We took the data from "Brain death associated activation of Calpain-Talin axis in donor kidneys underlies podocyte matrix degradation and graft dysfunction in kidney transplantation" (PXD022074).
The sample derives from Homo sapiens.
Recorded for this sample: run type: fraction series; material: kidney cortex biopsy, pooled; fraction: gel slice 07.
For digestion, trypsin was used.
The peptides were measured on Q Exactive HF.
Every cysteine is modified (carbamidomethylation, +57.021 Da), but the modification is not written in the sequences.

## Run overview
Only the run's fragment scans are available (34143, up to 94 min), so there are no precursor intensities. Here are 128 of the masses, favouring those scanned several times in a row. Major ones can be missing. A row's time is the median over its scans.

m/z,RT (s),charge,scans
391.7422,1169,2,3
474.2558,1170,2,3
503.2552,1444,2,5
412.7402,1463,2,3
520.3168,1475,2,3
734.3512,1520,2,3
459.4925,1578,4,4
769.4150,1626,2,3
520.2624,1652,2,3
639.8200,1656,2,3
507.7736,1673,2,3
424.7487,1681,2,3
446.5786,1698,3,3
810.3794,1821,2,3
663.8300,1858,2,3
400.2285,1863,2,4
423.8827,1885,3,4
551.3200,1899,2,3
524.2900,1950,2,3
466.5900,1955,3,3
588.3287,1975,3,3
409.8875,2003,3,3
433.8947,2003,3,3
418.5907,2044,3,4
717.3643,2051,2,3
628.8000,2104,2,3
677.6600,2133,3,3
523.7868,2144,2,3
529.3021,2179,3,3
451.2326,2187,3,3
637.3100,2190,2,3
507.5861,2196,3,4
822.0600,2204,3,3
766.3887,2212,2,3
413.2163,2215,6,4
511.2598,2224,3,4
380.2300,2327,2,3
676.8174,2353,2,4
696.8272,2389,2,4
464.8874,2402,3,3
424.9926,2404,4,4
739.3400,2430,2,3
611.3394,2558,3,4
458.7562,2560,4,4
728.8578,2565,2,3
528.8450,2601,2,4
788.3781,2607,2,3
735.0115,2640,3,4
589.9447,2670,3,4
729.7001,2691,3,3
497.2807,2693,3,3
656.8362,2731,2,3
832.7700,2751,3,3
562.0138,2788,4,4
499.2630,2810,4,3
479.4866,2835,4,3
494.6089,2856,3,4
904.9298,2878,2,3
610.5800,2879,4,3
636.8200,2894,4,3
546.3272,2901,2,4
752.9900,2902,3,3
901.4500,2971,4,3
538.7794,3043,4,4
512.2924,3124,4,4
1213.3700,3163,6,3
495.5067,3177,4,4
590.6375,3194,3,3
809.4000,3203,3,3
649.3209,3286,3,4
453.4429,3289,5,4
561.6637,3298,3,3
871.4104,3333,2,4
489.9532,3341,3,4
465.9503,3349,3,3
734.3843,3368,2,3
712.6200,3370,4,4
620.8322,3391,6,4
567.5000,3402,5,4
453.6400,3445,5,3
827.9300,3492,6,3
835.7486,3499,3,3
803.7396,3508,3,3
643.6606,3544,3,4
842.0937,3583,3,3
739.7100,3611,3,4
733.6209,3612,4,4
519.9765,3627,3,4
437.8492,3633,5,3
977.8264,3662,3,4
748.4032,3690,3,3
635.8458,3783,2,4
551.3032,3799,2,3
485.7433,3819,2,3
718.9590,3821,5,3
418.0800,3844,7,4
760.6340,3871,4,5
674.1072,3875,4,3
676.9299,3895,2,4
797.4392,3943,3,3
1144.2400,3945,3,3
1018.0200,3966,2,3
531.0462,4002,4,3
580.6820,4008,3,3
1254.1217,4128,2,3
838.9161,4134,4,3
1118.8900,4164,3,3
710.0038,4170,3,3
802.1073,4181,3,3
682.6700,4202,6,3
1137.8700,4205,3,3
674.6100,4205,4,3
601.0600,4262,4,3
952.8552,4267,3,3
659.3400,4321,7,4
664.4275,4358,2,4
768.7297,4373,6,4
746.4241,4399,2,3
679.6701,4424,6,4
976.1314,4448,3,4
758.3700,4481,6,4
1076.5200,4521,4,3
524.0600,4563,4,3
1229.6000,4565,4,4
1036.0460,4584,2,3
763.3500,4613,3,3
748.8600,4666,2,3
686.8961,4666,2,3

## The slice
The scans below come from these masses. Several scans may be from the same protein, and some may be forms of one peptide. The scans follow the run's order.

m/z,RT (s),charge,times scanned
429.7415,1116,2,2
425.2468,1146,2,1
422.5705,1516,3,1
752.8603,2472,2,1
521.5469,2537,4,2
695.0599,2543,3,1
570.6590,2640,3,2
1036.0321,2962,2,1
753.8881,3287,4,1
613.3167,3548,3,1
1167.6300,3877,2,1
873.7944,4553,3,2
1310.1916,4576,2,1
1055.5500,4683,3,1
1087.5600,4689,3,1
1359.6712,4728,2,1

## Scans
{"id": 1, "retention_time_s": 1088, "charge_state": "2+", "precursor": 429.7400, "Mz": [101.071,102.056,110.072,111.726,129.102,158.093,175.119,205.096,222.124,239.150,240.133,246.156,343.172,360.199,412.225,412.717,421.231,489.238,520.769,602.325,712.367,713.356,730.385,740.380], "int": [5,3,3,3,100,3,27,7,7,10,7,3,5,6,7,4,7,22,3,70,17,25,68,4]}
Possible peptides: {"KQIENAR": "very likely, 90%"}
Protein: C-1-tetrahydrofolate synthase, cytoplasmic (MTHFD1, P11586)
Assigned peaks: 101.071 = immonium Q | 102.056 = immonium E | 158.093 = y1-NH3 | 175.119 = y1 | 239.150 = b2-H2O | 240.133 = b2-NH3 | 246.156 = y2 | 343.172 = y3-NH3 | 360.199 = y3 | 421.231 = prec-NH3^2+ | 489.238 = y4 | 602.325 = y5 | 712.367 = y6-H2O | 713.356 = y6-NH3 | 730.385 = y6

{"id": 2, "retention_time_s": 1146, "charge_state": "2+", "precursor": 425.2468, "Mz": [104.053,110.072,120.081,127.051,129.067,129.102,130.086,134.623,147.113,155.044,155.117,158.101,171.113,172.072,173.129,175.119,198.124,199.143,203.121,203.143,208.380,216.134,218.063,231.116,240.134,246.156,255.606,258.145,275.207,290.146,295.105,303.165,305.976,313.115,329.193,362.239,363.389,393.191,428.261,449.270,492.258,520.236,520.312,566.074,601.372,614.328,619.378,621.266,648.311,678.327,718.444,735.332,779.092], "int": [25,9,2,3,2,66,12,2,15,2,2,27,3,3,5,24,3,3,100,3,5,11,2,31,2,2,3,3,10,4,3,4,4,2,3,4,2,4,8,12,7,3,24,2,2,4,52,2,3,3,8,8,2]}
Possible peptides: {"MVVASSKK": "near certain, 99%"}
Protein: C-1-tetrahydrofolate synthase, cytoplasmic (MTHFD1, P11586)
Assigned peaks: 104.053 = immonium M | 129.102 = y1-H2O | 130.086 = y1-NH3 | 147.113 = y1 | 171.113 = int VA | 199.143 = int VV | 203.121 = a2 | 216.134 = y4-H2O^2+ | 231.116 = b2 | 240.134 = int VAS-H2O | 258.145 = int VAS | 275.207 = y2 | 303.165 = int SSK | 362.239 = y3 | 449.270 = y4 | 520.312 = y5 | 601.372 = y6-H2O | 619.378 = y6 | 718.444 = y7

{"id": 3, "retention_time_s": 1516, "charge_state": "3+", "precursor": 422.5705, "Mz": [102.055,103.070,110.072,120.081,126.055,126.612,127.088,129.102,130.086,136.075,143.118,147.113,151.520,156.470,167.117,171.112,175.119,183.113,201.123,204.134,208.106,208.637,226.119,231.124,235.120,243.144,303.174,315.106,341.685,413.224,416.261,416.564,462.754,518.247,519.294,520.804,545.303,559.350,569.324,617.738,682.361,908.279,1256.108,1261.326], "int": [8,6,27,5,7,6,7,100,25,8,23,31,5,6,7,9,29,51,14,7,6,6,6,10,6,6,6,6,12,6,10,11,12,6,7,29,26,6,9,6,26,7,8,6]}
Possible peptides: {"EVLNKHELQR": "near certain, 99%"}
Protein: Sorting nexin-29 (SNX29, Q8TEQ0)
Assigned peaks: 102.055 = a1 | 110.072 = immonium H | 175.119 = y1 | 201.123 = a2 | 208.637 = y3^2+ | 303.174 = y2 | 341.685 = y5^2+ | 416.261 = y3 | 416.564 = prec-H2O^3+ | 462.754 = y7^2+ | 519.294 = y8^2+ | 545.303 = y4 | 682.361 = y5

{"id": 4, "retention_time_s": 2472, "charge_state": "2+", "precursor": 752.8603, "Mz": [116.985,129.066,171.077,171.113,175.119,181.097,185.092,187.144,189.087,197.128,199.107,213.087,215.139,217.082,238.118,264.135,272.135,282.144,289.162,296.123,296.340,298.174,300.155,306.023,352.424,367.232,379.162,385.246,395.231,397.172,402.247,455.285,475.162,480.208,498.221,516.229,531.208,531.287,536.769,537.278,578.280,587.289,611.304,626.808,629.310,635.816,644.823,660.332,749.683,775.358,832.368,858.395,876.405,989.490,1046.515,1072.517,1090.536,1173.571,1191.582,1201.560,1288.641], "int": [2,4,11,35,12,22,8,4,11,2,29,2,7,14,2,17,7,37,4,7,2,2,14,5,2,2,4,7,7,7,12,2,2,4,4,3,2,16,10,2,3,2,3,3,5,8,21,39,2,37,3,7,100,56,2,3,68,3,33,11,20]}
Possible peptides: {"TDPTTLTDEEINR": "near certain, 99%"}
Protein: C-1-tetrahydrofolate synthase, cytoplasmic (MTHFD1, P11586)
Assigned peaks: 171.113 = int PT-CO | 175.119 = y1 | 181.097 = int PT-H2O | 185.092 = int DP-CO | 187.144 = int TL-CO | 189.087 = a2 | 197.128 = int TL-H2O | 199.107 = int PT | 213.087 = int DP | 215.139 = int TL | 217.082 = b2 | 272.135 = y2-NH3 | 282.144 = int PTT-H2O | 289.162 = y2 | 296.123 = b3-H2O | 300.155 = int PTT | 397.172 = b4-H2O | 402.247 = y3 | 498.221 = b5-H2O | 516.229 = b5 | 531.287 = y4 | 536.769 = y9-H2O^2+ | 587.289 = y10-H2O^2+ | 611.304 = b6-H2O | 629.310 = b6 | 635.816 = y11-H2O^2+ | 644.823 = y11^2+ | 660.332 = y5 | 775.358 = y6 | 858.395 = y7-H2O | 876.405 = y7 | 989.490 = y8 | 1072.517 = y9-H2O | 1090.536 = y9 | 1173.571 = y10-H2O | 1191.582 = y10 | 1288.641 = y11

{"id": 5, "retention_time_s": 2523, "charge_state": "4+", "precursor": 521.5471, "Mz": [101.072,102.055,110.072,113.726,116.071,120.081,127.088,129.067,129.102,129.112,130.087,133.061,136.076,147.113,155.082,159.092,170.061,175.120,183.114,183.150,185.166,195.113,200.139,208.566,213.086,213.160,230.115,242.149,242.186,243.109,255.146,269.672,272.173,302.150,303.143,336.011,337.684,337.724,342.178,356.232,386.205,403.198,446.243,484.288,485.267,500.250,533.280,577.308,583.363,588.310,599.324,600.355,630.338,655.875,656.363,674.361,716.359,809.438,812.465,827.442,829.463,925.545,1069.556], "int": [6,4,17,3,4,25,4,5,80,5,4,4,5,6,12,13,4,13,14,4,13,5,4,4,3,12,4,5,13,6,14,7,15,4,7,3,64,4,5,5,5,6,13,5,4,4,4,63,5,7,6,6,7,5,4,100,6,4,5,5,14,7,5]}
Possible peptides: {"LKNQVTQLKEQVPGFTPR": "near certain, 99%"}
Protein: C-1-tetrahydrofolate synthase, cytoplasmic (MTHFD1, P11586)
Assigned peaks: 101.072 = immonium Q | 102.055 = immonium E | 120.081 = immonium F | 127.088 = int PG-CO | 129.112 = immonium R | 155.082 = int PG | 175.120 = y1 | 230.115 = int TQ | 242.149 = int QL | 242.186 = b2 | 243.109 = int NQ | 255.146 = y2-NH3 | 272.173 = y2 | 302.150 = int PGF | 337.684 = y6^2+ | 342.178 = int NQV | 356.232 = b3 | 386.205 = int KEQ | 403.198 = int PGFT | 484.288 = b4 | 500.250 = int PGFTP | 577.308 = y5 | 583.363 = b5 | 655.875 = b11^2+ | 656.363 = y6-H2O | 674.361 = y6 | 812.465 = b7 | 925.545 = b8

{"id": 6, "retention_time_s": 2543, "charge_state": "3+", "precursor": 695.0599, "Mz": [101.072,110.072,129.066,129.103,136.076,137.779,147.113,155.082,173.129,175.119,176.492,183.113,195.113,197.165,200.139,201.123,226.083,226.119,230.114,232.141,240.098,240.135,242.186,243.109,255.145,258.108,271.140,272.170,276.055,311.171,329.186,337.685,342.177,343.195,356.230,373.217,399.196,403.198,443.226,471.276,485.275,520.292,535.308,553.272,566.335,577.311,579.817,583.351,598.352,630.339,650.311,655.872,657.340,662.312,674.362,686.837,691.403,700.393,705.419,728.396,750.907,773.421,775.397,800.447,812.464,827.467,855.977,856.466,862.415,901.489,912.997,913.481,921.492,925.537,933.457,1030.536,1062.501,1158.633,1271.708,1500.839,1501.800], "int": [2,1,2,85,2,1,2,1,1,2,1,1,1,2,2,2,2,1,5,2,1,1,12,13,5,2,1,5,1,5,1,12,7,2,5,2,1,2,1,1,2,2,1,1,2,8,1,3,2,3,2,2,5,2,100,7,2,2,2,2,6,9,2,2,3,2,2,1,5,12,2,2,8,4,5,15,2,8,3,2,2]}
The same neutral mass as scan 5, in a different charge state and at about the same time. Shared peaks include that scan's b7, b8, b11^2+, y1, y2, y5, y6 and y6^2+.
Possible peptides: {"LKNQVTQLKEQVPGFTPR": "near certain, 99%"}
Protein: C-1-tetrahydrofolate synthase, cytoplasmic (MTHFD1, P11586)
Assigned peaks: 101.072 = immonium Q | 155.082 = int PG | 173.129 = int VT-CO | 175.119 = y1 | 183.113 = int VT-H2O | 201.123 = int VT | 230.114 = int TQ | 240.098 = int EQ-H2O | 242.186 = b2 | 243.109 = int NQ | 255.145 = y2-NH3 | 258.108 = int EQ | 272.170 = y2 | 337.685 = y6^2+ | 342.177 = int NQV | 343.195 = int TQL | 356.230 = b3 | 373.217 = y3 | 403.198 = int PGFT | 443.226 = int NQVT | 485.275 = int KEQV | 520.292 = y4 | 566.335 = b5-NH3 | 577.311 = y5 | 579.817 = y10^2+ | 583.351 = b5 | 655.872 = b11^2+ | 657.340 = y6-NH3 | 674.362 = y6 | 700.393 = y12^2+ | 705.419 = b12^2+ | 750.907 = y13^2+ | 773.421 = y7 | 800.447 = y14^2+ | 812.464 = b7 | 855.977 = b15^2+ | 901.489 = y8 | 912.997 = y16-NH3^2+ | 921.492 = y16^2+ | 925.537 = b8 | 1030.536 = y9 | 1158.633 = y10 | 1271.708 = y11 | 1500.839 = y13

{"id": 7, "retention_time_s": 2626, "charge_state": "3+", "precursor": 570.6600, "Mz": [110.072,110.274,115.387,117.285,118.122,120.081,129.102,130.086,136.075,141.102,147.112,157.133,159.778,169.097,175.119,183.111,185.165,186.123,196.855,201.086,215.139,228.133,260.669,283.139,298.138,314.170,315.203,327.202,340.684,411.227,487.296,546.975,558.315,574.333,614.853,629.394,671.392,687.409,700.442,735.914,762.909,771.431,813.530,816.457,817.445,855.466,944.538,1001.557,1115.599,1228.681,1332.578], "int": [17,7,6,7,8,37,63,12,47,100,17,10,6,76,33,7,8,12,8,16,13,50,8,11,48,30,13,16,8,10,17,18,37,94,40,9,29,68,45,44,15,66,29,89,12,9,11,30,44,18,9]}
Possible peptides: {"APAEILNGKEISAQIR": "very likely, 90%"}
Protein: C-1-tetrahydrofolate synthase, cytoplasmic (MTHFD1, P11586)
Assigned peaks: 141.102 = a2 | 169.097 = b2 | 175.119 = y1 | 186.123 = int GK | 201.086 = int AE | 228.133 = int LN | 298.138 = int PAE | 314.170 = int AEI | 487.296 = y4 | 546.975 = y15^3+ | 558.315 = y10^2+ | 574.333 = y5 | 614.853 = y11^2+ | 671.392 = y12^2+ | 687.409 = y6 | 735.914 = y13^2+ | 762.909 = y14-NH3^2+ | 771.431 = y14^2+ | 816.457 = y7 | 944.538 = y8 | 1001.557 = y9 | 1115.599 = y10 | 1228.681 = y11

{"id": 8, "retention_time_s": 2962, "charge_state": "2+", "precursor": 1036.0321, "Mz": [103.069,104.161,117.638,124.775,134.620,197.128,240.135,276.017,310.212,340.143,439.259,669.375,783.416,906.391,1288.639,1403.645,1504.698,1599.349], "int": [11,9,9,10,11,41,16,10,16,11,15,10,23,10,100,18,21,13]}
Possible peptides: {"[+26.0157]-LGIEKTDPTTLTDEEINR": "toss-up, 40%", "other": "toss-up, 60%"}
Protein: C-1-tetrahydrofolate synthase, cytoplasmic (MTHFD1, P11586), if the peptide is right
Assigned peaks: 197.128 = b2 | 310.212 = b3 | 439.259 = b4 | 783.416 = b7 | 1288.639 = y11 | 1403.645 = y12 | 1504.698 = y13

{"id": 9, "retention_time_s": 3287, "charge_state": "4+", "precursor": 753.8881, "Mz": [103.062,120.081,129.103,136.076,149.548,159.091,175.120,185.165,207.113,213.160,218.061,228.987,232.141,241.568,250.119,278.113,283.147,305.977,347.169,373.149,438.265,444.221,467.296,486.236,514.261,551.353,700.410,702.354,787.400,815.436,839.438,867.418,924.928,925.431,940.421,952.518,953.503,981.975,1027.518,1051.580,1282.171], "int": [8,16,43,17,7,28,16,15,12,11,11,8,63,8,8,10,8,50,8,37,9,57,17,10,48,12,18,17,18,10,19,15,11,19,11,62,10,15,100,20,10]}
Possible peptides: {"GEWIKPGAIVIDCGINYVPDDKKPN[+0.9840]GR": "near certain, 99%"}
Protein: C-1-tetrahydrofolate synthase, cytoplasmic (MTHFD1, P11586)
Assigned peaks: 136.076 = immonium Y | 159.091 = immonium W | 175.120 = y1 | 185.165 = int IV-CO | 213.160 = int IV | 218.061 = int CG | 232.141 = y2 | 250.119 = int NY-CO | 278.113 = int NY | 347.169 = y3 | 373.149 = b3 | 444.221 = y4 | 486.236 = b4 | 514.261 = y9^2+ | 551.353 = int PGAIVI | 700.410 = y6 | 702.354 = y12^2+ | 787.400 = y14^2+ | 815.436 = y7 | 839.438 = b8 | 867.418 = y15^2+ | 924.928 = y16^2+ | 925.431 = y16^2+ isotope | 952.518 = b9 | 1027.518 = y9 | 1051.580 = b10

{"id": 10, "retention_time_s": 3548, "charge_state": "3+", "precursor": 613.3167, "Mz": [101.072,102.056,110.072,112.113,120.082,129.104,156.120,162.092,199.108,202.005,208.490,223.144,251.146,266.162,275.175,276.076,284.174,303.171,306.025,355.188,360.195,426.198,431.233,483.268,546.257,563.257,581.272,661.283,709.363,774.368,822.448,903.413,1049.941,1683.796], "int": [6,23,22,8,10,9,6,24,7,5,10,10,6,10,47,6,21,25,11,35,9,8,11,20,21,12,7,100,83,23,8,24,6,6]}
Possible peptides: {"[+26.0157]-IYGADDIELLPEAQHK": "very likely, 90%"}
Protein: C-1-tetrahydrofolate synthase, cytoplasmic (MTHFD1, P11586)
Assigned peaks: 101.072 = immonium Q | 102.056 = immonium E | 110.072 = immonium H | 112.113 = a1 | 129.104 = y1-H2O | 266.162 = y2-H2O | 275.175 = a2 | 284.174 = y2 | 303.171 = b2 | 355.188 = y6^2+ | 360.195 = b3 | 426.198 = int PEAQ | 431.233 = b4 | 483.268 = y4 | 546.257 = b5 | 563.257 = int PEAQH | 661.283 = b6 | 709.363 = y6 | 774.368 = b7 | 822.448 = y7 | 903.413 = b8

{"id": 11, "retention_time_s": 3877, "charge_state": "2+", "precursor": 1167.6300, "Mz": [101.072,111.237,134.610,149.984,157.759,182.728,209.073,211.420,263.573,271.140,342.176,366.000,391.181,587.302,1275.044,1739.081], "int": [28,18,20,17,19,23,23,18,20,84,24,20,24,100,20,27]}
Possible peptides: {"AAQAPSSFQLLYDLKLPVEDK via the M+1 peak": "toss-up, 60%", "other": "toss-up, 40%"}
Protein: C-1-tetrahydrofolate synthase, cytoplasmic (MTHFD1, P11586), if the peptide is right
Assigned peaks: 101.072 = immonium Q | 271.140 = b3 | 342.176 = b4 | 391.181 = y3 | 587.302 = y5

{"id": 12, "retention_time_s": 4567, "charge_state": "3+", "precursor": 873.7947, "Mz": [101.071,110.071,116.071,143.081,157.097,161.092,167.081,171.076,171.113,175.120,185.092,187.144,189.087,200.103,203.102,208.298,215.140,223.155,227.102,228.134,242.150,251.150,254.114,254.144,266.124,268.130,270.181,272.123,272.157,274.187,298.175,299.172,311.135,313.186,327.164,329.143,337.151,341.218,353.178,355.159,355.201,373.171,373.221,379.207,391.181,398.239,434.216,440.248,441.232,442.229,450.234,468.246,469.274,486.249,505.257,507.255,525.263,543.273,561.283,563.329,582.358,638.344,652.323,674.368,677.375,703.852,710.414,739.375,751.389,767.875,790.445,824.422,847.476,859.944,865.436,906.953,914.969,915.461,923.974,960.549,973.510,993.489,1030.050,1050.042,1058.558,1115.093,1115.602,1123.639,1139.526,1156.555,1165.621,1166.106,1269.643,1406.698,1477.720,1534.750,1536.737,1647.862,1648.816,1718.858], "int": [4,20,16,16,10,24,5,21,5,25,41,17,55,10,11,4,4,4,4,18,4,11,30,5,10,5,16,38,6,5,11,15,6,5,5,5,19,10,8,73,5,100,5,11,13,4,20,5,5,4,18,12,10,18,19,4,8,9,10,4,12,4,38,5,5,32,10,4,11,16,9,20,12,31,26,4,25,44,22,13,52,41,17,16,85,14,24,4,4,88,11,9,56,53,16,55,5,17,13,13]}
Possible peptides: {"STTTIGLVQALGAHLYQNVFACVR": "near certain, 99%"}
Protein: C-1-tetrahydrofolate synthase, cytoplasmic (MTHFD1, P11586)
Assigned peaks: 101.071 = immonium Q | 110.071 = immonium H | 161.092 = a2 | 171.076 = b2-H2O | 171.113 = int IG | 175.120 = y1 | 185.092 = int TT-H2O | 187.144 = int TI-CO | 189.087 = b2 | 200.103 = int QA | 203.102 = int TT | 215.140 = int TI | 223.155 = int HL-CO | 228.134 = int VQ | 242.150 = int ALG | 251.150 = int HL | 266.124 = int GAH | 270.181 = int GLV | 272.123 = b3-H2O | 272.157 = int TIG | 274.187 = y2 | 299.172 = int VQA | 313.186 = int QAL | 341.218 = int LVQ | 373.171 = b4-H2O | 379.207 = int LGAH | 391.181 = b4 | 398.239 = int GLVQ | 434.216 = y3 | 486.249 = b5-H2O | 505.257 = y4 | 543.273 = b6-H2O | 561.283 = b6 | 652.323 = y5 | 674.368 = b7 | 703.852 = y11^2+ | 739.375 = y12^2+ | 751.389 = y6 | 767.875 = y13^2+ | 824.422 = y14^2+ | 859.944 = y15^2+ | 865.436 = y7 | 915.461 = y16-NH3^2+ | 923.974 = y16^2+ | 973.510 = y17^2+ | 993.489 = y8 | 1030.050 = y18^2+ | 1050.042 = y19-NH3^2+ | 1058.558 = y19^2+ | 1115.093 = y20^2+ | 1115.602 = y20^2+ isotope | 1139.526 = y9-NH3 | 1156.555 = y9 | 1165.621 = y21^2+ | 1269.643 = y10 | 1406.698 = y11 | 1477.720 = y12 | 1534.750 = y13 | 1647.862 = y14 | 1718.858 = y15

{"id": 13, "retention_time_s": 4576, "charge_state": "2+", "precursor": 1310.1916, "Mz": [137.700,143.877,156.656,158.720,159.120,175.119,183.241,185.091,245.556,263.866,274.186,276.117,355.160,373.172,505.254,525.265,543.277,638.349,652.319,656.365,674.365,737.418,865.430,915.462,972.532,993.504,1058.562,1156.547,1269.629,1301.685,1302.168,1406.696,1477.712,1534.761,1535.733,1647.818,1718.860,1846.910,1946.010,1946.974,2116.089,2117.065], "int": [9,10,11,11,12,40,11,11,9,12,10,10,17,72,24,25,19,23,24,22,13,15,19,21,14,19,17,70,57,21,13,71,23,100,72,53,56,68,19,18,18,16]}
Same neutral mass as scan 12, in a different charge state and at about the same time. The peaks in common include scan 12's y8, y9, y10, y11, y12, y13, y15 and y19^2+.
Possible peptides: {"STTTIGLVQALGAHLYQNVFACVR": "near certain, 99%"}
Protein: C-1-tetrahydrofolate synthase, cytoplasmic (MTHFD1, P11586)
Assigned peaks: 175.119 = y1 | 274.186 = y2 | 373.172 = b4-H2O | 505.254 = y4 | 543.277 = b6-H2O | 652.319 = y5 | 656.365 = b7-H2O | 674.365 = b7 | 865.430 = y7 | 915.462 = y16-NH3^2+ | 972.532 = b10 | 993.504 = y8 | 1058.562 = y19^2+ | 1156.547 = y9 | 1269.629 = y10 | 1301.685 = prec-NH3^2+ | 1406.696 = y11 | 1477.712 = y12 | 1534.761 = y13 | 1647.818 = y14 | 1718.860 = y15 | 1846.910 = y16 | 1946.010 = y17 | 2116.089 = y19

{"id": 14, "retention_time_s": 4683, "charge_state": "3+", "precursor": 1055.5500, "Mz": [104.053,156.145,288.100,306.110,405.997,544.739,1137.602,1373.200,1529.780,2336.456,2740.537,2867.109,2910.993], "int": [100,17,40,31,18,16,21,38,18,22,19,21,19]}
Possible peptides: {"SSMLPTMAAGLNSILFAINIDNKDLNGQSK via the M+1 peak": "toss-up, 60%", "other": "toss-up, 40%"}
Protein: Sorting nexin-29 (SNX29, Q8TEQ0), if the peptide is right
Assigned peaks: 104.053 = immonium M | 288.100 = b3-H2O | 306.110 = b3 | 1137.602 = y21^2+ | 1373.200 = b26^2+ | 1529.780 = y14

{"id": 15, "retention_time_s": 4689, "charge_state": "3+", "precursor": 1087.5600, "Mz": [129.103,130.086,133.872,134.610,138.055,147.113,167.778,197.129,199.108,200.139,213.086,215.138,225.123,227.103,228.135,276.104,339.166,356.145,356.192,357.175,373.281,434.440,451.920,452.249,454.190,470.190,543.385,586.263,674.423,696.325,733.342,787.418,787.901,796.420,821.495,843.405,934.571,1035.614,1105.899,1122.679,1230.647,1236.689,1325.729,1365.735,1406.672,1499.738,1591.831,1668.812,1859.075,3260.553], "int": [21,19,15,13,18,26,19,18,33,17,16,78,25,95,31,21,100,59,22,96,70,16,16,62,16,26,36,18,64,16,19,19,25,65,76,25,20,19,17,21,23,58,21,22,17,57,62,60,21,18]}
Possible peptides: {"EINLQDIKEDLELDPEENSTLFMGILIK via the M+1 peak": "very likely, 85%", "other": "long shot, 15%"}
Protein: Exocyst complex component 4 (EXOC4, Q96A65)
Assigned peaks: 129.103 = y1-H2O | 130.086 = y1-NH3 | 147.113 = y1 | 199.108 = int PE-CO | 200.139 = int IN-CO | 213.086 = int DP | 215.138 = a2 | 225.123 = b2-H2O | 227.103 = int PE | 228.135 = int IN | 339.166 = b3-H2O | 356.145 = int PEE | 356.192 = int NLQ | 357.175 = b3 | 373.281 = y3 | 452.249 = b4-H2O | 543.385 = y5 | 674.423 = y6 | 696.325 = b6-NH3 | 787.418 = y14-H2O^2+ | 787.901 = y14-NH3^2+ | 796.420 = y14^2+ | 821.495 = y7 | 934.571 = y8 | 1035.614 = y9 | 1122.679 = y10 | 1236.689 = y11 | 1365.735 = y12 | 1591.831 = y14 | 1668.812 = b14

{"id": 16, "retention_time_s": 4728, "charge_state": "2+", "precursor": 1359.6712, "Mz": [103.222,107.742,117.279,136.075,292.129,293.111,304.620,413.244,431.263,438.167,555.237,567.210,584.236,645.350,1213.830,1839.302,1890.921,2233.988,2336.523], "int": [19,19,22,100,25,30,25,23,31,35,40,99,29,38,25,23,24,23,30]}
Possible peptides: {"QYYEMLYNTADELLNLVVDQGVK": "toss-up, 60%", "other": "toss-up, 40%"}
Protein: Exocyst complex component 4 (EXOC4, Q96A65), if the peptide is right
Assigned peaks: 136.075 = immonium Y | 292.129 = b2 | 293.111 = int YE | 431.263 = y4 | 438.167 = b3-NH3 | 567.210 = b4-NH3 | 584.236 = b4 | 645.350 = y6

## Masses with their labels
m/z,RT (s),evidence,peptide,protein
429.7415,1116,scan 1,KQIENAR,MTHFD1
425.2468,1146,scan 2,MVVASSKK,MTHFD1
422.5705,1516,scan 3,EVLNKHELQR,SNX29
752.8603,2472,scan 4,TDPTTLTDEEINR,MTHFD1
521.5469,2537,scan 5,LKNQVTQLKEQVPGFTPR,MTHFD1
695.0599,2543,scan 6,LKNQVTQLKEQVPGFTPR,MTHFD1
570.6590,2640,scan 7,APAEILNGKEISAQIR,MTHFD1
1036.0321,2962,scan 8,[+26.0157]-LGIEKTDPTTLTDEEINR (only a guess),"MTHFD1, if the peptide is right"
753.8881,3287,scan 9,GEWIKPGAIVIDCGINYVPDDKKPN[+0.9840]GR,MTHFD1
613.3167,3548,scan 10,[+26.0157]-IYGADDIELLPEAQHK,MTHFD1
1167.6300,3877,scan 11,AAQAPSSFQLLYDLKLPVEDK via the M+1 peak (uncertain),"MTHFD1, if the peptide is right"
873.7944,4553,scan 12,STTTIGLVQALGAHLYQNVFACVR,MTHFD1
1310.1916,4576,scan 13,STTTIGLVQALGAHLYQNVFACVR,MTHFD1
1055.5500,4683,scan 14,SSMLPTMAAGLNSILFAINIDNKDLNGQSK via the M+1 peak (uncertain),"SNX29, if the peptide is right"
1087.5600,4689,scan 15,EINLQDIKEDLELDPEENSTLFMGILIK via the M+1 peak,EXOC4
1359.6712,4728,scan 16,QYYEMLYNTADELLNLVVDQGVK (uncertain),"EXOC4, if the peptide is right"

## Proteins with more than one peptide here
- Scans 1, 2, 4, 5, 6, 7, 9, 10, 12 and 13: 8 peptides of C-1-tetrahydrofolate synthase, cytoplasmic (MTHFD1, P11586). These scans cover residues 2-17, 20-37, 224-250, 387-410, 505-517, 589-596, 740-746 and 833-848 of its 935 residues. Scans 8 and 11 may belong here too.